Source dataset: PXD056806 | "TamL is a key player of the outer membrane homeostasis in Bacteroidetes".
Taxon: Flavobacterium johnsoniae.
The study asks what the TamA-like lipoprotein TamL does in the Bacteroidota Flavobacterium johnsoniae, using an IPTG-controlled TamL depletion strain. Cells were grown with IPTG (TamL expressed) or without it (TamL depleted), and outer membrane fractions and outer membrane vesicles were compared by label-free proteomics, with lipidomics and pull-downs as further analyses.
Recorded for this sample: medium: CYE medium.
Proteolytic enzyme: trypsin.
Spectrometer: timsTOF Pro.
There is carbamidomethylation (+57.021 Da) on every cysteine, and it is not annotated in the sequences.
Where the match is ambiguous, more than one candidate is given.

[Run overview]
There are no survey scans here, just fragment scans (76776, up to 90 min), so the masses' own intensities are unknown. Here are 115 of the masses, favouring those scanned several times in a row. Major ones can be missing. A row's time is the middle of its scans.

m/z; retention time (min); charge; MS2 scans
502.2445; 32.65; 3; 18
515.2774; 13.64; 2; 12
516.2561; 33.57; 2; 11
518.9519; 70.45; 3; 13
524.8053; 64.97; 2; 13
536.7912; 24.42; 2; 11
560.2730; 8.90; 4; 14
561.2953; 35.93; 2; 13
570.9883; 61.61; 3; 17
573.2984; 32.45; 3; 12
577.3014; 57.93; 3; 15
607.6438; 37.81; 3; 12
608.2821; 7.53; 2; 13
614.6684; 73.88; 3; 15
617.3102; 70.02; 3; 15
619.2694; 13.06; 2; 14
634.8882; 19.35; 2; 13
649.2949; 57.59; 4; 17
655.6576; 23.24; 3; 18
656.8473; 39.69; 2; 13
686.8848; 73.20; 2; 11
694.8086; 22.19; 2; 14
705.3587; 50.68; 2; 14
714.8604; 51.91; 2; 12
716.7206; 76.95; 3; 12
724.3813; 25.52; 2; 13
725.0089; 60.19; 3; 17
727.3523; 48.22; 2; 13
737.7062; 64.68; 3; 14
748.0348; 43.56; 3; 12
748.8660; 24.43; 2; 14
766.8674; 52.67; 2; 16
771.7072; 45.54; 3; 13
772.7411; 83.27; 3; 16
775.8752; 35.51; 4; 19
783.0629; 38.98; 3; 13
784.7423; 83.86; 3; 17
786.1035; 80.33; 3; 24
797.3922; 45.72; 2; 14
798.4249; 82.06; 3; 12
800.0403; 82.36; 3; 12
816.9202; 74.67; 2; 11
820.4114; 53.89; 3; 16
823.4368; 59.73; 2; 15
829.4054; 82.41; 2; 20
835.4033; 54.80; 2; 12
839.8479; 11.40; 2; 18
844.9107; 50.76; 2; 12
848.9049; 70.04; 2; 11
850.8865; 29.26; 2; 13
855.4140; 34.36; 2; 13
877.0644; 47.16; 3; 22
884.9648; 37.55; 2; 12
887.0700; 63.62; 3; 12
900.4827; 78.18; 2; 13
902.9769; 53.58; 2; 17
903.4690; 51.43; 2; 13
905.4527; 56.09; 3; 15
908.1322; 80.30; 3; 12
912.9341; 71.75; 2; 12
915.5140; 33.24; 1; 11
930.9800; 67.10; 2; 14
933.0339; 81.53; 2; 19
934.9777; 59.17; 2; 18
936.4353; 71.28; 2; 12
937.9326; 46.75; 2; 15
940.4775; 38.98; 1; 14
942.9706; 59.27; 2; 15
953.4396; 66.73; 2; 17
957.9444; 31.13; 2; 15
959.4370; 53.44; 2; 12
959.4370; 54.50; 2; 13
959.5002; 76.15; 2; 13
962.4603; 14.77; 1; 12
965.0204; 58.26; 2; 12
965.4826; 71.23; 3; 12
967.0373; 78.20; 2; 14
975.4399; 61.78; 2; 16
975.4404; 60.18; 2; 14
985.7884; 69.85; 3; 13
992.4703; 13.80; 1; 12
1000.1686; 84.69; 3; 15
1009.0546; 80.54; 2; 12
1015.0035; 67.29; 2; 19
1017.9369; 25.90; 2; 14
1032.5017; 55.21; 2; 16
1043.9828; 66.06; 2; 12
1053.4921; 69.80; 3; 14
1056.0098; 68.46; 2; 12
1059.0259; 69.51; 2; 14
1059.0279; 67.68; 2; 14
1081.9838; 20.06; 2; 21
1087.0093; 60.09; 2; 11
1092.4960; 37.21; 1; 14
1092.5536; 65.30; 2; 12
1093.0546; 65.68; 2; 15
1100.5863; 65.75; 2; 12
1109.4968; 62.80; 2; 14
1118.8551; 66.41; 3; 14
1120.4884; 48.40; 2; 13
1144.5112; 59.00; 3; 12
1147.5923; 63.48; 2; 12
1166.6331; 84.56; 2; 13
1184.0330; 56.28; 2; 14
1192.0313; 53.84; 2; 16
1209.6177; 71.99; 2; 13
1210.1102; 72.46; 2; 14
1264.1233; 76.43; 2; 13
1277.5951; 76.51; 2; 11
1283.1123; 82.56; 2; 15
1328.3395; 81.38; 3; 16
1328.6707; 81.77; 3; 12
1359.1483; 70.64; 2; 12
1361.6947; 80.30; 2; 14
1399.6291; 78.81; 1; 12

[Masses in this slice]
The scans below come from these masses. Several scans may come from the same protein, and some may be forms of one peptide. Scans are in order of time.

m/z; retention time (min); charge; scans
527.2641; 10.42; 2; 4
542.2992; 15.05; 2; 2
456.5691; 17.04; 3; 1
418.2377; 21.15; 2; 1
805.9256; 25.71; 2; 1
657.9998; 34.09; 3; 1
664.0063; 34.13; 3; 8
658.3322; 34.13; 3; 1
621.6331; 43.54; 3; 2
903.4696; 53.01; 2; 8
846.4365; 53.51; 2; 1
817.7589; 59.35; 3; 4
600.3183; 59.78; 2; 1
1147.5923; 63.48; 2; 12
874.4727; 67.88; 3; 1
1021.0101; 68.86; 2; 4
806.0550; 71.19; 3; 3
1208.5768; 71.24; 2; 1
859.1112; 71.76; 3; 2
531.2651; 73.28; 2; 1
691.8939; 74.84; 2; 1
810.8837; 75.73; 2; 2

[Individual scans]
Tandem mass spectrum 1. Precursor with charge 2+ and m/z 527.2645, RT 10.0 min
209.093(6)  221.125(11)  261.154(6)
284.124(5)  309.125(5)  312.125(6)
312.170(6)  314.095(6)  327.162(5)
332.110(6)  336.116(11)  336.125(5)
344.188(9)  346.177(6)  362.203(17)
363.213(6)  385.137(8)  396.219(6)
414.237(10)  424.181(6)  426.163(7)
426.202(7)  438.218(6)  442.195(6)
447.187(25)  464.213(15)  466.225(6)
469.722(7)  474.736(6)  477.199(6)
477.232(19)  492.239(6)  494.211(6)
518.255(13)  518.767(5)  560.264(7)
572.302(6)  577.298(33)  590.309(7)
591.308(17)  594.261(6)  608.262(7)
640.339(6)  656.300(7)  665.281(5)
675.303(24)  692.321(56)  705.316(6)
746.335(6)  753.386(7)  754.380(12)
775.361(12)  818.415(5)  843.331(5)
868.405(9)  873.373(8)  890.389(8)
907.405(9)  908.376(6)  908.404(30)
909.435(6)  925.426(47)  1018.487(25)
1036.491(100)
Peak identities: 261.154 (y_2 +NK), 362.203 (y_3 +T), 477.232 (y_4 +D), 590.309 (y_5 +L), 753.386 (y_6 +Y), 868.405 (y_7 +D), 925.426 (y_8 +G), 464.213 (b_4), 577.298 (b_5 +L), 692.321 (b_6 +D), 907.405 (b_8 +TN), 344.188 (y_3-H2O), 572.302 (y_5-H2O), 908.404 (y_8-NH3), 284.124 (b_3-NH3), 447.187 (b_4-NH3), 560.264 (b_5-NH3), 675.303 (b_6-NH3), 775.361 (b_7-H2O), 890.389 (b_8-NH3), 518.255 (parent-H2O 2+), 336.116 (int GDY)
Potential peptides: {"KGDYLDTNK": 0.99}
Protein: RagB/SusD domain protein (Fjoh_4815, A5FAF6)

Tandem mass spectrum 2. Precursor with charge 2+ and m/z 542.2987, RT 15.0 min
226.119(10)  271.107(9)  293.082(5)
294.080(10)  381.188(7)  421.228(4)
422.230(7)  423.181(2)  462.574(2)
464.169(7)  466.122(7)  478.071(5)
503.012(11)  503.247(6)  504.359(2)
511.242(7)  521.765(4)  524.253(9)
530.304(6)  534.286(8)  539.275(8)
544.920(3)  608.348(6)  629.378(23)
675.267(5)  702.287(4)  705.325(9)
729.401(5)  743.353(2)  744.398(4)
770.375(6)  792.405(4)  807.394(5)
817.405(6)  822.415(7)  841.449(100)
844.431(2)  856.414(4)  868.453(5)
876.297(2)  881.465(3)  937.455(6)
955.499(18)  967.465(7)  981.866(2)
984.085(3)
Peak identities: 530.304 (y_5), 629.378 (y_6 +V), 744.398 (y_7 +D), 841.449 (y_8 +P), 421.228 (y_8 2+), 955.499 (y_9 +N), 226.119 (b_2-NH3)
Potential peptides: {"KNPDVNLGAR": 0.99}
Protein: RagB/SusD domain protein (Fjoh_4815, A5FAF6)

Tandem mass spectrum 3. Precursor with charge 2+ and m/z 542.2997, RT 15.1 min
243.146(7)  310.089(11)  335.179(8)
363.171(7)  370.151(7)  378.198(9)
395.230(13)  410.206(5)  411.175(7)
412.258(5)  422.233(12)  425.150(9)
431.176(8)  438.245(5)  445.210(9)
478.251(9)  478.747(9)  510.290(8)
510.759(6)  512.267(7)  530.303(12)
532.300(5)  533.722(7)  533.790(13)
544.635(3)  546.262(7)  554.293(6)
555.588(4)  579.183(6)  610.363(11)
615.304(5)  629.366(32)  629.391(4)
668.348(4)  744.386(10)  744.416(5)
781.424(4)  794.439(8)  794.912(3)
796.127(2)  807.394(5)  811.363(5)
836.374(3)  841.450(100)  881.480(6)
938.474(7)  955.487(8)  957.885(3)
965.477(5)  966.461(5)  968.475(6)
The same precursor as scan 2 and at about the same time. Shared peaks include that scan's y_5, y_6, y_7, y_8 and y_9.
Peak identities: 530.303 (y_5), 629.366 (y_6 +V), 744.386 (y_7 +D), 841.450 (y_8 +P), 955.487 (y_9 +N), 478.251 (y_9 2+), 243.146 (b_2 +KN), 554.293 (b_5 +PDV), 668.348 (b_6 +N), 781.424 (b_7 +L), 938.474 (y_9-NH3), 533.790 (parent-NH3 2+)
Potential peptides: {"KNPDVNLGAR": 0.99}
Protein: RagB/SusD domain protein (Fjoh_4815, A5FAF6)

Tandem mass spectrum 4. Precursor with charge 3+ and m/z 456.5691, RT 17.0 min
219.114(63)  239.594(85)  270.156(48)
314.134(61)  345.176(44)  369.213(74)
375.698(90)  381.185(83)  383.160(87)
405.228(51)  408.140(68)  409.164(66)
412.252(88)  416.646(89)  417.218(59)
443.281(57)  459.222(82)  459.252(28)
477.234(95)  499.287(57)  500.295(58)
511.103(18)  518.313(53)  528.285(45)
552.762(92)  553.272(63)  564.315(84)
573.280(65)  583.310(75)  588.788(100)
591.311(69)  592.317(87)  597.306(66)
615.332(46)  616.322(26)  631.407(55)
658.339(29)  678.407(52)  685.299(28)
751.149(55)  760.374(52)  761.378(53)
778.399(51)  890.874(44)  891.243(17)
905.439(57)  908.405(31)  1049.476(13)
Peak identities: 477.234 (y_4), 591.311 (y_10 2+), 443.281 (b_3 +WKK), 500.295 (b_4 +G), 615.332 (b_5 +D), 778.399 (b_6 +Y), 345.176 (y_3-NH3), 459.222 (y_4-H2O), 573.280 (y_5-NH3), 908.405 (y_8-NH3), 597.306 (b_5-H2O), 760.374 (b_6-H2O), 761.378 (b_6-NH3), 381.185 (b_6-NH3 2+)
Potential peptides: {"WKKGDYLDTNK": 0.98}
Protein: RagB/SusD domain protein (Fjoh_4815, A5FAF6)

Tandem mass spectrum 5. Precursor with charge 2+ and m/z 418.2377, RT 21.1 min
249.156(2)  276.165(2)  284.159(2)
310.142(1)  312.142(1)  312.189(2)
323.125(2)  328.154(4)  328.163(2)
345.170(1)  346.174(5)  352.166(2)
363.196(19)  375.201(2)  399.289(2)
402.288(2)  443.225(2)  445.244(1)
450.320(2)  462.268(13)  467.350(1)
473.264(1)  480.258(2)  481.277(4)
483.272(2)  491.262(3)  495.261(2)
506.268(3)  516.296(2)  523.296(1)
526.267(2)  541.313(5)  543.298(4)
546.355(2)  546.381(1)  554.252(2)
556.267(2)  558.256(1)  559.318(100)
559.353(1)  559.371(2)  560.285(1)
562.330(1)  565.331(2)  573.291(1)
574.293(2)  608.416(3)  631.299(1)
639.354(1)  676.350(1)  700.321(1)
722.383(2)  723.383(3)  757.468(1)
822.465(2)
Peak identities: 276.165 (y_2 +TR), 363.196 (y_3 +S), 462.268 (y_4 +V), 559.318 (y_5 +P), 722.383 (y_6 +Y), 346.174 (y_3-NH3), 445.244 (y_4-NH3), 541.313 (y_5-H2O), 249.156 (a_2), 284.159 (int PVS)
Potential peptides: {"IYPVSTR": 0.99}
Protein: RagB/SusD domain protein (Fjoh_4815, A5FAF6)

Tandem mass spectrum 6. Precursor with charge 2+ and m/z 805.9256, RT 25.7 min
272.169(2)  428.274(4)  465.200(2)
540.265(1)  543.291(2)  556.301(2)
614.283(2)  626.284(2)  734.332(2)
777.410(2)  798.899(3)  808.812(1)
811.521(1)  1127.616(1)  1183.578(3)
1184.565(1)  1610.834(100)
Peak identities: 428.274 (y_3 +PRR), 543.291 (y_4 +D), 556.301 (y_10 2+), 777.410 (y_15 2+), 614.283 (b_8), 1183.578 (b_13), 1610.834 (parent)
Potential peptides: {"GVNASAGGVQINDPRR": 0.90}
Protein: RagB/SusD domain protein (Fjoh_4815, A5FAF6)

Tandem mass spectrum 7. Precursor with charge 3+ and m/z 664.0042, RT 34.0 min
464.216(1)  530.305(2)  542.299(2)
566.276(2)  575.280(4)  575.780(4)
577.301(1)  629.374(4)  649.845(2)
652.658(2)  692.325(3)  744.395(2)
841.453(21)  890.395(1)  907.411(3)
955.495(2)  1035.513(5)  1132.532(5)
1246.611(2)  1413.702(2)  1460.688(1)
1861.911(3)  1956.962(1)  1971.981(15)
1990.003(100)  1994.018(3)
Compared with scan 3, the neutral mass is about 906.41 Da heavier. Shared peaks include scan 3's y_5, y_6, y_7, y_8 and y_9. Shifted by that mass: that scan's b_5 to 1460.688 (b_13 here).
Peak identities: 530.305 (y_5), 629.374 (y_6 +V), 744.395 (y_7 +D), 841.453 (y_8 +P), 955.495 (y_9 +N), 542.299 (y_10 2+ +K), 649.845 (y_12 2+ +TN), 1413.702 (y_13 +D), 1861.911 (y_17), 464.216 (b_4), 577.301 (b_5 +L), 692.325 (b_6 +D), 907.411 (b_8 +TN), 1035.513 (b_9 +K), 575.280 (b_10 2+ +N), 1246.611 (b_11 +P), 1460.688 (b_13 +DV), 890.395 (b_8-NH3), 1132.532 (b_10-NH3), 566.276 (b_10-H2O 2+), 1990.003 (parent), 575.780 (b_10 2+ M+1)
Potential peptides: {"KGDYLDTNKNPDVNLGAR": 0.99}
Protein: RagB/SusD domain protein (Fjoh_4815, A5FAF6)

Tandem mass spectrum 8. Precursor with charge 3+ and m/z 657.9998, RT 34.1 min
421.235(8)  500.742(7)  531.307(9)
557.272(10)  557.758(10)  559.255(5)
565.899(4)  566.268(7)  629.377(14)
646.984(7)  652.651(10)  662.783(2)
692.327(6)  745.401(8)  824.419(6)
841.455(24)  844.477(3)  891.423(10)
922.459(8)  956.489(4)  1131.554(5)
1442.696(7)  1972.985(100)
Peak identities: 629.377 (y_6), 841.455 (y_8 +PD), 421.235 (y_8 2+), 922.459 (y_17 2+), 692.327 (b_6), 1131.554 (b_10), 566.268 (b_10 2+), 1442.696 (b_13 +PDV), 824.419 (y_8-NH3), 500.742 (b_9-NH3 2+), 557.272 (b_10-H2O 2+), 557.758 (b_10-NH3 2+)
Potential peptides: {"KGDYLDT[-18.0106]NKNPDVNLGAR": 0.35, "another sequence or form": 0.65}
Protein: RagB/SusD domain protein (Fjoh_4815, A5FAF6), if the peptide is right

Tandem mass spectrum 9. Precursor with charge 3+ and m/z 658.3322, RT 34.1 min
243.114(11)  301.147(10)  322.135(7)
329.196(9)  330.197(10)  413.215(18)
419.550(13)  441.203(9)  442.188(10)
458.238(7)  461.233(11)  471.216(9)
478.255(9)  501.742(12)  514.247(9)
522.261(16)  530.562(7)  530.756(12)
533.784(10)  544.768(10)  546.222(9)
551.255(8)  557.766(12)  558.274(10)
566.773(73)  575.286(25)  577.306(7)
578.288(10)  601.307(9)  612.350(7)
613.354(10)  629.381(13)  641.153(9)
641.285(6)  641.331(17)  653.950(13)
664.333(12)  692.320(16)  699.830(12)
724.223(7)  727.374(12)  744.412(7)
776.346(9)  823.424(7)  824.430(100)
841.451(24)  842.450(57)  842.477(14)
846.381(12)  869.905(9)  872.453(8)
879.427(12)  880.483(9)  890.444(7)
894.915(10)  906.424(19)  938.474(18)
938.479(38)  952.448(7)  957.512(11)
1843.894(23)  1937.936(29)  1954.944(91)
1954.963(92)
Peak identities: 629.381 (y_6), 744.412 (y_7 +D), 841.451 (y_8 +P), 938.474 (y_9 +N[-17.0265]), 533.784 (y_10 2+ +K), 641.331 (y_12 2+ +TN), 301.147 (b_3 +KGD), 577.306 (b_5 +YL), 692.320 (b_6 +D), 566.773 (b_10 2+), 612.350 (y_6-NH3), 727.374 (y_7-NH3), 824.430 (y_8-NH3), 461.233 (y_9-NH3 2+), 776.346 (b_7-NH3), 557.766 (b_10-H2O 2+), 664.333 (a_6)
Potential peptides: {"KGDYLDTNKN[-17.0265]PDVNLGAR": 0.25, "KGDYLDTNKNPDVN[-17.0265]LGAR": 0.10, "another sequence or form": 0.65}
The fragments leave the site open.
Protein: RagB/SusD domain protein (Fjoh_4815, A5FAF6), if the peptide is right

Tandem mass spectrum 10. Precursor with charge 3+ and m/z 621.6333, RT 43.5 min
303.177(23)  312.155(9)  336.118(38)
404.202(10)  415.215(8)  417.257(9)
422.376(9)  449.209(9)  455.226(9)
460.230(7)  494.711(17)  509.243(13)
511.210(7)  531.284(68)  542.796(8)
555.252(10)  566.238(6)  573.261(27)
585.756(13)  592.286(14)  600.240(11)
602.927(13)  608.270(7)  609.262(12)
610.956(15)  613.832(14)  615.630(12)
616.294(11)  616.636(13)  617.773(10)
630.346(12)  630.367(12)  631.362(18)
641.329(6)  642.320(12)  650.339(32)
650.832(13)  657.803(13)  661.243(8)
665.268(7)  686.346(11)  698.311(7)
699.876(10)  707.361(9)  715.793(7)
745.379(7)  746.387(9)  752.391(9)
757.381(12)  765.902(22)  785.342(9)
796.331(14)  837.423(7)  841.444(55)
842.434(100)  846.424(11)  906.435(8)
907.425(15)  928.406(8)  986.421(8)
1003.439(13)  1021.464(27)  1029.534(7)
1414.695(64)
Peak identities: 303.177 (y_3 +GAR), 531.284 (y_5 +N[+0.9840]L), 630.367 (y_6 +V), 745.379 (y_7 +D), 842.434 (y_8 +P), 542.796 (y_10 2+ +KN), 650.339 (y_12 2+ +TN), 1414.695 (y_13 +D), 336.118 (b_3 +GDY), 449.209 (b_4 +L), 665.268 (b_6 +DT), 907.425 (b_8 +NK), 1021.464 (b_9 +N), 641.329 (y_12-H2O 2+), 837.423 (y_15-NH3 2+), 1003.439 (b_9-H2O), 608.270 (b_11-H2O 2+), 657.803 (b_12-H2O 2+), 615.630 (parent-H2O 3+), 312.155 (int PDV), 455.226 (int KNPD)
Potential peptides: {"GDYLDTNKNPDVN[+0.9840]LGAR": 0.95}
Protein: RagB/SusD domain protein (Fjoh_4815, A5FAF6)

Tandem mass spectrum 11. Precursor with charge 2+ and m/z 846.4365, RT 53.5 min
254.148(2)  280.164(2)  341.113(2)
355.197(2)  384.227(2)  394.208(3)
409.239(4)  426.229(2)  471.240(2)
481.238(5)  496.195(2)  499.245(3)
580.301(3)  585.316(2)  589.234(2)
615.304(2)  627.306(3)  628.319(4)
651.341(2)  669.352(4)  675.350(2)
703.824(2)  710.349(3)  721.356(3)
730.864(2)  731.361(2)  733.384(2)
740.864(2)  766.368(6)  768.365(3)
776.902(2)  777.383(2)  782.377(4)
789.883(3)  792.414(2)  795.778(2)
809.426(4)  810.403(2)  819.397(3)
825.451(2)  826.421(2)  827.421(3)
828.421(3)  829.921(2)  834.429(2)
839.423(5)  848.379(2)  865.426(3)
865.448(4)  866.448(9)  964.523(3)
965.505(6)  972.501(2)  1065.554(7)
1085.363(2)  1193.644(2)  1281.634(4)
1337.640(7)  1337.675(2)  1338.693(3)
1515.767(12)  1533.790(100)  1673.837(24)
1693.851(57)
Peak identities: 409.239 (y_3 +YVK), 580.301 (y_5 +NG), 651.341 (y_6 +A), 766.368 (y_7 +D), 865.448 (y_8 +V), 964.523 (y_9 +V), 1065.554 (y_10 +T), 1337.675 (y_13 +GSQ), 1533.790 (y_15 +PV), 355.197 (b_4), 499.245 (b_6 +GS), 627.306 (b_7 +Q), 827.421 (b_9 +TV), 1515.767 (y_15-H2O), 394.208 (b_5-H2O), 481.238 (b_6-H2O), 710.349 (b_8-H2O), 809.426 (b_9-H2O), 810.403 (b_9-NH3), 254.148 (int PVG), 828.421 (b_9 M+1)
Potential peptides: {"GTPVGSQTVVDANGYVK": 0.99}
Protein: RagB/SusD domain protein (Fjoh_4815, A5FAF6)

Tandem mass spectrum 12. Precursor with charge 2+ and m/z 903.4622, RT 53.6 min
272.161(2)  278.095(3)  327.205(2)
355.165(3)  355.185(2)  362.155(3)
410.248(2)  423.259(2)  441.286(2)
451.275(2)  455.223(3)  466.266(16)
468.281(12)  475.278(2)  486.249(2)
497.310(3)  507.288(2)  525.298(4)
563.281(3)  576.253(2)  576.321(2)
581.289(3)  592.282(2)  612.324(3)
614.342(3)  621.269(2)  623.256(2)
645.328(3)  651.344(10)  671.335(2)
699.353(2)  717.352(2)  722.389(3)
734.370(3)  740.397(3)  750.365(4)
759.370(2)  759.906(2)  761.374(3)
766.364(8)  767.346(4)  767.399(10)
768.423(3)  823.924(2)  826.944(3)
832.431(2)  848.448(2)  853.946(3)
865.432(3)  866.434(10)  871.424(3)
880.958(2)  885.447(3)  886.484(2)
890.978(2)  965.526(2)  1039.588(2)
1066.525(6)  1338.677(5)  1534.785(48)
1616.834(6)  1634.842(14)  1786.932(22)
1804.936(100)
Peak identities: 466.266 (y_4), 581.289 (y_5 +N[+0.9840]), 767.346 (y_7 +DA), 866.434 (y_8 +V), 1066.525 (y_10 +TV), 1338.677 (y_13 +GSQ), 1534.785 (y_15 +PV), 272.161 (b_3 +IGT), 468.281 (b_5 +PV), 525.298 (b_6 +G), 612.324 (b_7 +S), 740.397 (b_8 +Q), 1039.588 (b_11 +TVV), 759.370 (y_15-NH3 2+), 507.288 (b_6-H2O), 722.389 (b_8-H2O), 497.310 (a_6)
Potential peptides: {"IGTPVGSQTVVDAN[+0.9840]GYVK": 0.70, "another sequence or form": 0.30}
Protein: RagB/SusD domain protein (Fjoh_4815, A5FAF6), if the peptide is right

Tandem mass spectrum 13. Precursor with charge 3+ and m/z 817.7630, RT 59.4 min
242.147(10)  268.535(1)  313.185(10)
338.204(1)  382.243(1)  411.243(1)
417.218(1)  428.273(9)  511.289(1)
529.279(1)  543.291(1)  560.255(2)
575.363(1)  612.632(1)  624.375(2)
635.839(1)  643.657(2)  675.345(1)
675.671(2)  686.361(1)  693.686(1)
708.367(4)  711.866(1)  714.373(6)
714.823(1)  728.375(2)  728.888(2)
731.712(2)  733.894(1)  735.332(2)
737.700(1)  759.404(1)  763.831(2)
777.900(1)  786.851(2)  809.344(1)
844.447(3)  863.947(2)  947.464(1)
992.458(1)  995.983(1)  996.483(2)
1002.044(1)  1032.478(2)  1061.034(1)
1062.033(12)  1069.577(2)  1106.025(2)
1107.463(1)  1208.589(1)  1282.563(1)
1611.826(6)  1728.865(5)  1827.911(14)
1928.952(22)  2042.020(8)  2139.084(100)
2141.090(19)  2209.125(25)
Peak identities: 428.273 (y_3 +PRR), 543.291 (y_4 +D), 635.839 (y_12 2+), 728.375 (y_14 2+ +NA), 777.900 (y_15 2+ +V), 1611.826 (y_16 +G), 1827.911 (y_18 +TD), 1928.952 (y_19 +T), 2042.020 (y_20 +L), 2139.084 (y_21 +P), 242.147 (b_3 +AGI), 313.185 (b_4 +A), 624.375 (b_7 +PLT), 411.243 (y_3-NH3), 1061.034 (y_21-H2O 2+)
Potential peptides: {"AGIAPLTTDGVNASAGGVQIN[+0.9840]DPRR": 0.50, "AGIAPLTTDGVNASAGGVQ[+0.9840]INDPRR": 0.25, "AGIAPLTTDGVN[+0.9840]ASAGGVQINDPRR": 0.10, "another sequence or form": 0.15}
The fragments leave the site open.
Protein: RagB/SusD domain protein (Fjoh_4815, A5FAF6)

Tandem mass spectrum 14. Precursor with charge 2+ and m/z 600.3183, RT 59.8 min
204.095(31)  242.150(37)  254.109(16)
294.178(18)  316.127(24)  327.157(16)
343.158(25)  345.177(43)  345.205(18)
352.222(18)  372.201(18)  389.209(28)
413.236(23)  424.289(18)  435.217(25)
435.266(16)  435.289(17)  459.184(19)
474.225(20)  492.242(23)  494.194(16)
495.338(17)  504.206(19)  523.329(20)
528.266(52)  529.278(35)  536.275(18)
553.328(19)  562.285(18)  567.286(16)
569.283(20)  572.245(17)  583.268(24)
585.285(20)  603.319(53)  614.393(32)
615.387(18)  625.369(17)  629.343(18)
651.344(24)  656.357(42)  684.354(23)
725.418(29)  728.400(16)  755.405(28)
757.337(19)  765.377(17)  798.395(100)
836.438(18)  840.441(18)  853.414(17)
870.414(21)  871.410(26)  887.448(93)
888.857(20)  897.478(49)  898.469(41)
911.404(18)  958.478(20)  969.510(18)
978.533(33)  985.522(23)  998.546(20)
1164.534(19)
Peak identities: 204.095 (y_2 +NA), 887.448 (y_9), 958.478 (y_10 +A), 242.150 (b_3 +AGI), 523.329 (b_6 +APL), 725.418 (b_8 +TT), 840.441 (b_9 +D), 897.478 (b_10 +G), 343.158 (y_4-NH3), 870.414 (y_9-NH3), 978.533 (b_11-H2O), 413.236 (int PLTT), 528.266 (int PLTTD), 585.285 (int PLTTDG)
Potential peptides: {"AGIAPLTTDGVNA": 0.99}
Protein: RagB/SusD domain protein (Fjoh_4815, A5FAF6)

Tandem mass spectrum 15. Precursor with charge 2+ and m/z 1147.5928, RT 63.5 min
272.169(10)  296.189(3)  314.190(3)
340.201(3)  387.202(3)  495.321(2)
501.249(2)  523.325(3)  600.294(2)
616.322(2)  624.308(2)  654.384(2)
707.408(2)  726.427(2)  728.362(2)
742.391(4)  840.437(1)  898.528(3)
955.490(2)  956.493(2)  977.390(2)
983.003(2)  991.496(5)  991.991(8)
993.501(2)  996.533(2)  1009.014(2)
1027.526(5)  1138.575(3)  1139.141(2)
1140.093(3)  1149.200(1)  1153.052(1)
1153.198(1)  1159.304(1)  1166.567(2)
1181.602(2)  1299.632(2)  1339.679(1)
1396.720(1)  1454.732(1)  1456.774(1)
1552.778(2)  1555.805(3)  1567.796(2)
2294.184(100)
Peak identities: 272.169 (y_2 +PR), 387.202 (y_3 +D), 501.249 (y_4 +N), 742.391 (y_6 +QI), 955.490 (y_9 +GGV), 1454.732 (y_15), 991.496 (y_20 2+), 523.325 (b_6), 840.437 (b_9 +TTD), 996.533 (b_11 +GV), 1181.602 (b_13 +NA), 1339.679 (b_15 +SA), 1396.720 (b_16 +G), 1552.778 (b_18 +GV), 983.003 (y_20-NH3 2+), 707.408 (b_8-H2O), 1138.575 (parent-H2O 2+), 956.493 (y_9 M+1), 991.991 (y_20 2+ M+1)
Potential peptides: {"AGIAPLTTDGVNASAGGVQINDPR": 0.90}
Protein: RagB/SusD domain protein (Fjoh_4815, A5FAF6)

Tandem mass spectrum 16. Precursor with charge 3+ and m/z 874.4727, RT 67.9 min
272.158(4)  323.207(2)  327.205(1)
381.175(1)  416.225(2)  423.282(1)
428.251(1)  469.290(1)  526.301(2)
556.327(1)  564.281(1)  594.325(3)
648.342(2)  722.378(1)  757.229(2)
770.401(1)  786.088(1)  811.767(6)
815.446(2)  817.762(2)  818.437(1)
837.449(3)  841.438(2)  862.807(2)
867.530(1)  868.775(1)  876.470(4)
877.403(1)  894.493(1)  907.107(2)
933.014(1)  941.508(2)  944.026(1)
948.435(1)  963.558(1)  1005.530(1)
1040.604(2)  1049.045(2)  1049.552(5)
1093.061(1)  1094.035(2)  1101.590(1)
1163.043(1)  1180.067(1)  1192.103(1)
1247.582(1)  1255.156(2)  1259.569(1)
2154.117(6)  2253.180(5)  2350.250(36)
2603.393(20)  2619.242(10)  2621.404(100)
Peak identities: 722.378 (y_6), 963.558 (y_8 +KI), 941.508 (y_17 2+), 1005.530 (y_18 2+ +Q), 1049.045 (y_19 2+ +S), 2154.117 (y_20 +G), 2253.180 (y_21 +V), 2350.250 (y_22 +P), 817.762 (y_23 3+ +T), 272.158 (b_3 +IGT), 841.438 (b_9), 818.437 (y_7-NH3), 594.325 (b_7-H2O), 428.251 (int QTVV)
Potential peptides: {"IGTPVGSQTVVDANGYVKIYPVSTR": 0.90}
Protein: RagB/SusD domain protein (Fjoh_4815, A5FAF6)

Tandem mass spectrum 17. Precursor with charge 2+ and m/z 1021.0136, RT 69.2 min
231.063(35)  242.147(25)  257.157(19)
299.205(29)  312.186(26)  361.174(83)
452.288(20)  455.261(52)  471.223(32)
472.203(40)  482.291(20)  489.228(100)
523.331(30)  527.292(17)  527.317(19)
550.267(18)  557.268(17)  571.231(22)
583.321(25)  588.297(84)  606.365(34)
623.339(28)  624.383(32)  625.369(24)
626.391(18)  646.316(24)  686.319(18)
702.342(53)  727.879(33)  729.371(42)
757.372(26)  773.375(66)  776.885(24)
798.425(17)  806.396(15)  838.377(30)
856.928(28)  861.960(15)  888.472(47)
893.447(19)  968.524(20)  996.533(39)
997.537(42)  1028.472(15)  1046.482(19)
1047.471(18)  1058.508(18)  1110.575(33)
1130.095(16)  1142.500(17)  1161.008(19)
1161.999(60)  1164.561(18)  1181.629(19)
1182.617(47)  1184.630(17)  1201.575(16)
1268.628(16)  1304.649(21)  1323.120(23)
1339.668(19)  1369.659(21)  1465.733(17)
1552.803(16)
Against scan 15, the neutral mass is about 253.16 Da lighter. The peaks in common include that scan's b_6, b_11, b_15 and b_18. Shifted by that mass: scan 15's y_6 to 489.228 (y_4 here), y_9 to 702.342 (y_7 here), y_15 to 1201.575 (y_13 here).
Peak identities: 361.174 (y_3 +IND), 489.228 (y_4 +Q), 588.297 (y_5 +V), 702.342 (y_7 +GG), 773.375 (y_8 +A), 1201.575 (y_13), 242.147 (b_3 +AGI), 523.331 (b_6 +APL), 624.383 (b_7 +T), 996.533 (b_11), 1110.575 (b_12 +N), 1181.629 (b_13 +A), 1268.628 (b_14 +S), 1339.668 (b_15 +A), 1552.803 (b_18 +GGV), 231.063 (y_2-NH3), 471.223 (y_4-H2O), 472.203 (y_4-NH3), 1028.472 (y_11-NH3), 606.365 (b_7-H2O), 455.261 (int VQIN), 997.537 (b_11 M+1)
Potential peptides: {"AGIAPLTTDGVNASAGGVQIND": 0.99}
Protein: RagB/SusD domain protein (Fjoh_4815, A5FAF6)

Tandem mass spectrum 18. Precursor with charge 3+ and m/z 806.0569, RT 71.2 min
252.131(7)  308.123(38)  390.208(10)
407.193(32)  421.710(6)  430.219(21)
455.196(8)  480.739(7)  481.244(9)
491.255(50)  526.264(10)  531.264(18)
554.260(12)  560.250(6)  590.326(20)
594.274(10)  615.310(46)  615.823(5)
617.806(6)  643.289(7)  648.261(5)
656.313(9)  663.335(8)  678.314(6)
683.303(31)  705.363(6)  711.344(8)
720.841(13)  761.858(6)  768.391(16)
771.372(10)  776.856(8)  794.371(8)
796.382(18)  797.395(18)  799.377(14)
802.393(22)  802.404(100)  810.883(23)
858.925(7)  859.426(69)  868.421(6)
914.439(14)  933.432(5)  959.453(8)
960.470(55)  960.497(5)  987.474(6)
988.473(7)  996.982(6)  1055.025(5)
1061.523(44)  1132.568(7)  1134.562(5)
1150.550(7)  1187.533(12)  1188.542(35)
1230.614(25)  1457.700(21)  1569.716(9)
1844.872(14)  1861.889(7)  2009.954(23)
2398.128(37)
Peak identities: 390.208 (y_4), 491.255 (y_5 +T), 590.326 (y_6 +V), 802.404 (y_8 +PD), 859.426 (y_9 +G), 430.219 (y_9 2+), 960.470 (y_10 +T), 480.739 (y_10 2+), 1061.523 (y_11 +T), 531.264 (y_11 2+), 1132.568 (y_12 +A), 615.310 (y_13 2+ +P), 1457.700 (y_15 +NN), 810.883 (y_16 2+ +Y), 2009.954 (y_19 +FEL), 1055.025 (y_20 2+ +V), 308.123 (b_3 +SGY), 407.193 (b_4 +V), 554.260 (b_5 +F), 683.303 (b_6 +E), 796.382 (b_7 +L), 959.453 (b_8 +Y), 1187.533 (b_10 +NN), 720.841 (y_15-NH3 2+), 1844.872 (y_18-H2O), 996.982 (y_19-NH3 2+), 526.264 (a_5), 768.391 (a_7)
Potential peptides: {"SGYVFELYNNPATTGPDVTTGGR": 0.99}
Protein: RagB/SusD domain protein (Fjoh_4815, A5FAF6)

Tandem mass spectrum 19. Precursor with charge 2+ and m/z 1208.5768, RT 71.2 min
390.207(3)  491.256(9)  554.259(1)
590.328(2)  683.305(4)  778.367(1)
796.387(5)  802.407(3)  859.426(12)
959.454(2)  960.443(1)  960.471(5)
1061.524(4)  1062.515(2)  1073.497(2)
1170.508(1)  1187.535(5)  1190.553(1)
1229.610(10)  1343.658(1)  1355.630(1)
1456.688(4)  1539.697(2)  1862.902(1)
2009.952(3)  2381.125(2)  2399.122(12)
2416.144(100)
The same neutral mass as scan 18, in a different charge state and at about the same time. Shared peaks include scan 18's y_4, y_5, y_6, y_8, y_9, y_10, y_11 and y_19.
Peak identities: 390.207 (y_4), 491.256 (y_5 +T), 590.328 (y_6 +V), 802.407 (y_8 +PD), 859.426 (y_9 +G), 960.471 (y_10 +T), 1061.524 (y_11 +T), 1229.610 (y_13 +PA), 1343.658 (y_14 +N), 1862.902 (y_18), 2009.952 (y_19 +F), 554.259 (b_5), 683.305 (b_6 +E), 796.387 (b_7 +L), 959.454 (b_8 +Y), 1073.497 (b_9 +N), 1187.535 (b_10 +N), 1355.630 (b_12 +PA), 1456.688 (b_13 +T), 778.367 (b_7-H2O), 1170.508 (b_10-NH3), 1539.697 (b_14-H2O), 2416.144 (parent)
Potential peptides: {"SGYVFELYNNPATTGPDVTTGGR": 0.99}
Protein: RagB/SusD domain protein (Fjoh_4815, A5FAF6)

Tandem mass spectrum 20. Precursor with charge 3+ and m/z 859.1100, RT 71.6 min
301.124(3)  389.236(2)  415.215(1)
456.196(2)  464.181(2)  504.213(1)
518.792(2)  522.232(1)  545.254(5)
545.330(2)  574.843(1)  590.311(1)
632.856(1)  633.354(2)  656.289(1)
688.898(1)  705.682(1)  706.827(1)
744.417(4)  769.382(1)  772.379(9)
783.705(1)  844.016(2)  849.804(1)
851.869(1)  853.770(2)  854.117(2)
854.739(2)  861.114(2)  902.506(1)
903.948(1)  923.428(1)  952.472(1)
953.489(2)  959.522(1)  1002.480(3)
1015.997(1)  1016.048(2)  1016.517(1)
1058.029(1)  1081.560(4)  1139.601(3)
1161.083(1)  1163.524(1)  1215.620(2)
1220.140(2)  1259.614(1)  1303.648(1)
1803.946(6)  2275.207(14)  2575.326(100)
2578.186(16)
Peak identities: 389.236 (y_3 +ELK), 545.330 (y_5 +GV), 744.417 (y_7 +AQ), 574.843 (y_10 2+ +LYK), 688.898 (y_12 2+ +ID), 1803.946 (y_16), 1016.048 (y_18 2+ +NI), 1081.560 (y_19 2+ +M), 2275.207 (y_20 +L), 301.124 (b_2 +HY), 545.254 (b_4 +LM), 772.379 (b_6 +NI), 1015.997 (b_17 2+), 952.472 (b_8-H2O), 2575.326 (parent), 656.289 (int PTNDID)
Potential peptides: {"HYLMNIPTNDIDLYKAQGVELK": 0.90}
Protein: RagB/SusD domain protein (Fjoh_4815, A5FAF6)

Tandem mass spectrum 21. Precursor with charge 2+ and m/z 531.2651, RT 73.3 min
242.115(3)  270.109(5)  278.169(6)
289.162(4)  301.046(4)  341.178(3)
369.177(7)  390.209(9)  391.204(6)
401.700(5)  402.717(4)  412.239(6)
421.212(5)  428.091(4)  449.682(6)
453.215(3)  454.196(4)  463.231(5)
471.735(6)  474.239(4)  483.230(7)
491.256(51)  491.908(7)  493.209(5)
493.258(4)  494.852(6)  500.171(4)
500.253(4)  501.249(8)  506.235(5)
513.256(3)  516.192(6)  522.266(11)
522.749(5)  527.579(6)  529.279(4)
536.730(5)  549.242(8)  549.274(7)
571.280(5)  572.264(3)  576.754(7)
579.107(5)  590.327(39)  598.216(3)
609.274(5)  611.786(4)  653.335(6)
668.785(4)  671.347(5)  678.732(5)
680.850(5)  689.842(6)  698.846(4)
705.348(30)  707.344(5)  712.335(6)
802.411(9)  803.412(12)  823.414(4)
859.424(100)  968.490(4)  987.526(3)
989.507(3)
Relative to scan 19, this peptide measures about 1354.62 Da lighter. Recurring here: that scan's y_4, y_5, y_6, y_8 and y_9.
Peak identities: 289.162 (y_3 +GGR), 390.209 (y_4 +T), 491.256 (y_5 +T), 590.327 (y_6 +V), 705.348 (y_7 +D), 802.411 (y_8 +P), 401.700 (y_8 2+), 859.424 (y_9 +G), 571.280 (b_6), 474.239 (y_5-NH3), 421.212 (y_9-H2O 2+), 471.735 (y_10-H2O 2+), 242.115 (b_3-H2O), 454.196 (b_5-H2O), 522.266 (parent-H2O 2+), 522.749 (parent-NH3 2+), 270.109 (int GPD), 369.177 (int GPDV)
Potential peptides: {"TTGPDVTTGGR": 0.99}
Protein: RagB/SusD domain protein (Fjoh_4815, A5FAF6)

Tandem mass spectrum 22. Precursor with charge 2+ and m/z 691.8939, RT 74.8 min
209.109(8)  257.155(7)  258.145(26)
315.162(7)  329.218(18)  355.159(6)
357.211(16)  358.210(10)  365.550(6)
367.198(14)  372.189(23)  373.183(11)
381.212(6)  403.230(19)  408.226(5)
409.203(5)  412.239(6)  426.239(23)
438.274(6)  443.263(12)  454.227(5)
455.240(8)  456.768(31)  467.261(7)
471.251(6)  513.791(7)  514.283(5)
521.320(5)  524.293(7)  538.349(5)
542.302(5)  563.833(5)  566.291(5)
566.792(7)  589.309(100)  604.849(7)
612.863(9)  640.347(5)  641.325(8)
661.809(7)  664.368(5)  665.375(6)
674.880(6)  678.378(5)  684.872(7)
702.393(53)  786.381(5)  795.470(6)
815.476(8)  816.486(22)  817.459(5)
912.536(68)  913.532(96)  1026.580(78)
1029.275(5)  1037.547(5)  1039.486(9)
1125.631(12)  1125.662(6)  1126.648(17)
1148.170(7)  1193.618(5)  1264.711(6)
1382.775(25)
Peak identities: 403.230 (y_3 +EVR), 589.309 (y_4 +W), 702.393 (y_5 +I), 815.476 (y_6 +L), 912.536 (y_7 +P), 456.768 (y_7 2+), 1026.580 (y_8 +N), 513.791 (y_8 2+), 1125.631 (y_9 +V), 612.863 (y_10 2+ +V), 258.145 (b_3 +TGV), 357.211 (b_4 +V), 471.251 (b_5 +N), 1264.711 (y_11-NH3), 454.227 (b_5-NH3), 664.368 (b_7-NH3), 329.218 (a_4), 443.263 (a_5), 1382.775 (parent), 438.274 (int NPLI)
Potential peptides: {"TGVVNPLIWEVR": 0.99}
Protein: RagB/SusD domain protein (Fjoh_4815, A5FAF6)

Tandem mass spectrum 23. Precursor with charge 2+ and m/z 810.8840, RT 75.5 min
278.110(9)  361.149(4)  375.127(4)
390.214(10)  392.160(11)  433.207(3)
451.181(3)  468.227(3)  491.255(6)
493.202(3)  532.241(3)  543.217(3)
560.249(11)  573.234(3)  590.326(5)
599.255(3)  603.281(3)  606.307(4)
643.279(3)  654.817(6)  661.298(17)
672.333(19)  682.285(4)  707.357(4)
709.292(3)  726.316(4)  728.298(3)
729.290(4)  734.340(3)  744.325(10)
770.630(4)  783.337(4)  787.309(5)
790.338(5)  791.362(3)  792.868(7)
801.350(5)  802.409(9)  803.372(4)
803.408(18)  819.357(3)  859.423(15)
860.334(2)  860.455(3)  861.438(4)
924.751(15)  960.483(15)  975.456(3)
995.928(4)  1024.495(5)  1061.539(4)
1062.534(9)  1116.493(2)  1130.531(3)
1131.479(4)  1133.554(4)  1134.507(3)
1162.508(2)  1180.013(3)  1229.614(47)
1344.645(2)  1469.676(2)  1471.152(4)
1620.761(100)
Against scan 21, the neutral mass is about 559.24 Da heavier. Recurring here: scan 21's y_4, y_5, y_6, y_8 and y_9. Moved by the same mass: scan 21's b_6 to 1130.531 (b_11 here).
Peak identities: 390.214 (y_4), 491.255 (y_5 +T), 590.326 (y_6 +V), 802.409 (y_8 +PD), 859.423 (y_9 +G), 960.483 (y_10 +T), 1061.539 (y_11 +T), 1229.614 (y_13 +PA), 672.333 (y_14 2+ +N), 278.110 (b_2 +YN), 392.160 (b_3 +N), 560.249 (b_5 +PA), 661.298 (b_6 +T), 819.357 (b_8 +TG), 1130.531 (b_11 +PDV), 606.307 (y_13-H2O 2+), 375.127 (b_3-NH3), 543.217 (b_5-NH3), 643.279 (b_6-H2O), 744.325 (b_7-H2O), 801.350 (b_8-H2O), 1620.761 (parent)
Potential peptides: {"YNNPATTGPDVTTGGR": 0.99}
Protein: RagB/SusD domain protein (Fjoh_4815, A5FAF6)

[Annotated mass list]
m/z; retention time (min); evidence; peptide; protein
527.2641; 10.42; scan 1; KGDYLDTNK; RagB/SusD domain protein (A5FAF6)
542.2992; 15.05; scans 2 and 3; KNPDVNLGAR; RagB/SusD domain protein (A5FAF6)
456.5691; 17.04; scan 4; WKKGDYLDTNK; RagB/SusD domain protein (A5FAF6)
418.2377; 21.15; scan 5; IYPVSTR; RagB/SusD domain protein (A5FAF6)
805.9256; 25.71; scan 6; GVNASAGGVQINDPRR; RagB/SusD domain protein (A5FAF6)
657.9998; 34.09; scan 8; KGDYLDT[-18.0106]NKNPDVNLGAR (only a guess); RagB/SusD domain protein (A5FAF6), if the peptide is right
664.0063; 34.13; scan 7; KGDYLDTNKNPDVNLGAR; RagB/SusD domain protein (A5FAF6)
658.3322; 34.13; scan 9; KGDYLDTNKN[-17.0265]PDVNLGAR (only a guess); RagB/SusD domain protein (A5FAF6), if the peptide is right
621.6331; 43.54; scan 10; GDYLDTNKNPDVN[+0.9840]LGAR; RagB/SusD domain protein (A5FAF6)
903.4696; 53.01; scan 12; IGTPVGSQTVVDAN[+0.9840]GYVK (uncertain); RagB/SusD domain protein (A5FAF6), if the peptide is right
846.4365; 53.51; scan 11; GTPVGSQTVVDANGYVK; RagB/SusD domain protein (A5FAF6)
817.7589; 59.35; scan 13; AGIAPLTTDGVNASAGGVQIN[+0.9840]DPRR (site uncertain); RagB/SusD domain protein (A5FAF6)
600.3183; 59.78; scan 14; AGIAPLTTDGVNA; RagB/SusD domain protein (A5FAF6)
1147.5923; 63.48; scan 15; AGIAPLTTDGVNASAGGVQINDPR; RagB/SusD domain protein (A5FAF6)
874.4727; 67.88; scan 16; IGTPVGSQTVVDANGYVKIYPVSTR; RagB/SusD domain protein (A5FAF6)
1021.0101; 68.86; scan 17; AGIAPLTTDGVNASAGGVQIND; RagB/SusD domain protein (A5FAF6)
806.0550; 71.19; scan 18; SGYVFELYNNPATTGPDVTTGGR; RagB/SusD domain protein (A5FAF6)
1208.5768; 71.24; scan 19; SGYVFELYNNPATTGPDVTTGGR; RagB/SusD domain protein (A5FAF6)
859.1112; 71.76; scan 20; HYLMNIPTNDIDLYKAQGVELK; RagB/SusD domain protein (A5FAF6)
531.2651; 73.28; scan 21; TTGPDVTTGGR; RagB/SusD domain protein (A5FAF6)
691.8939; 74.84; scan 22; TGVVNPLIWEVR; RagB/SusD domain protein (A5FAF6)
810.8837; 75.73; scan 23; YNNPATTGPDVTTGGR; RagB/SusD domain protein (A5FAF6)

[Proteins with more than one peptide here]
- Scans 1, 2, 3, 4, 5, 6, 7, 10, 11, 13, 14, 15, 16, 17, 18, 19, 20, 21, 22 and 23: 18 peptides of RagB/SusD domain protein (Fjoh_4815, A5FAF6). These scans cover residues 372-394, 437-461, 469-480, 501-545 and 551-572 of its 577 residues. Scans 8, 9 and 12 may belong here too.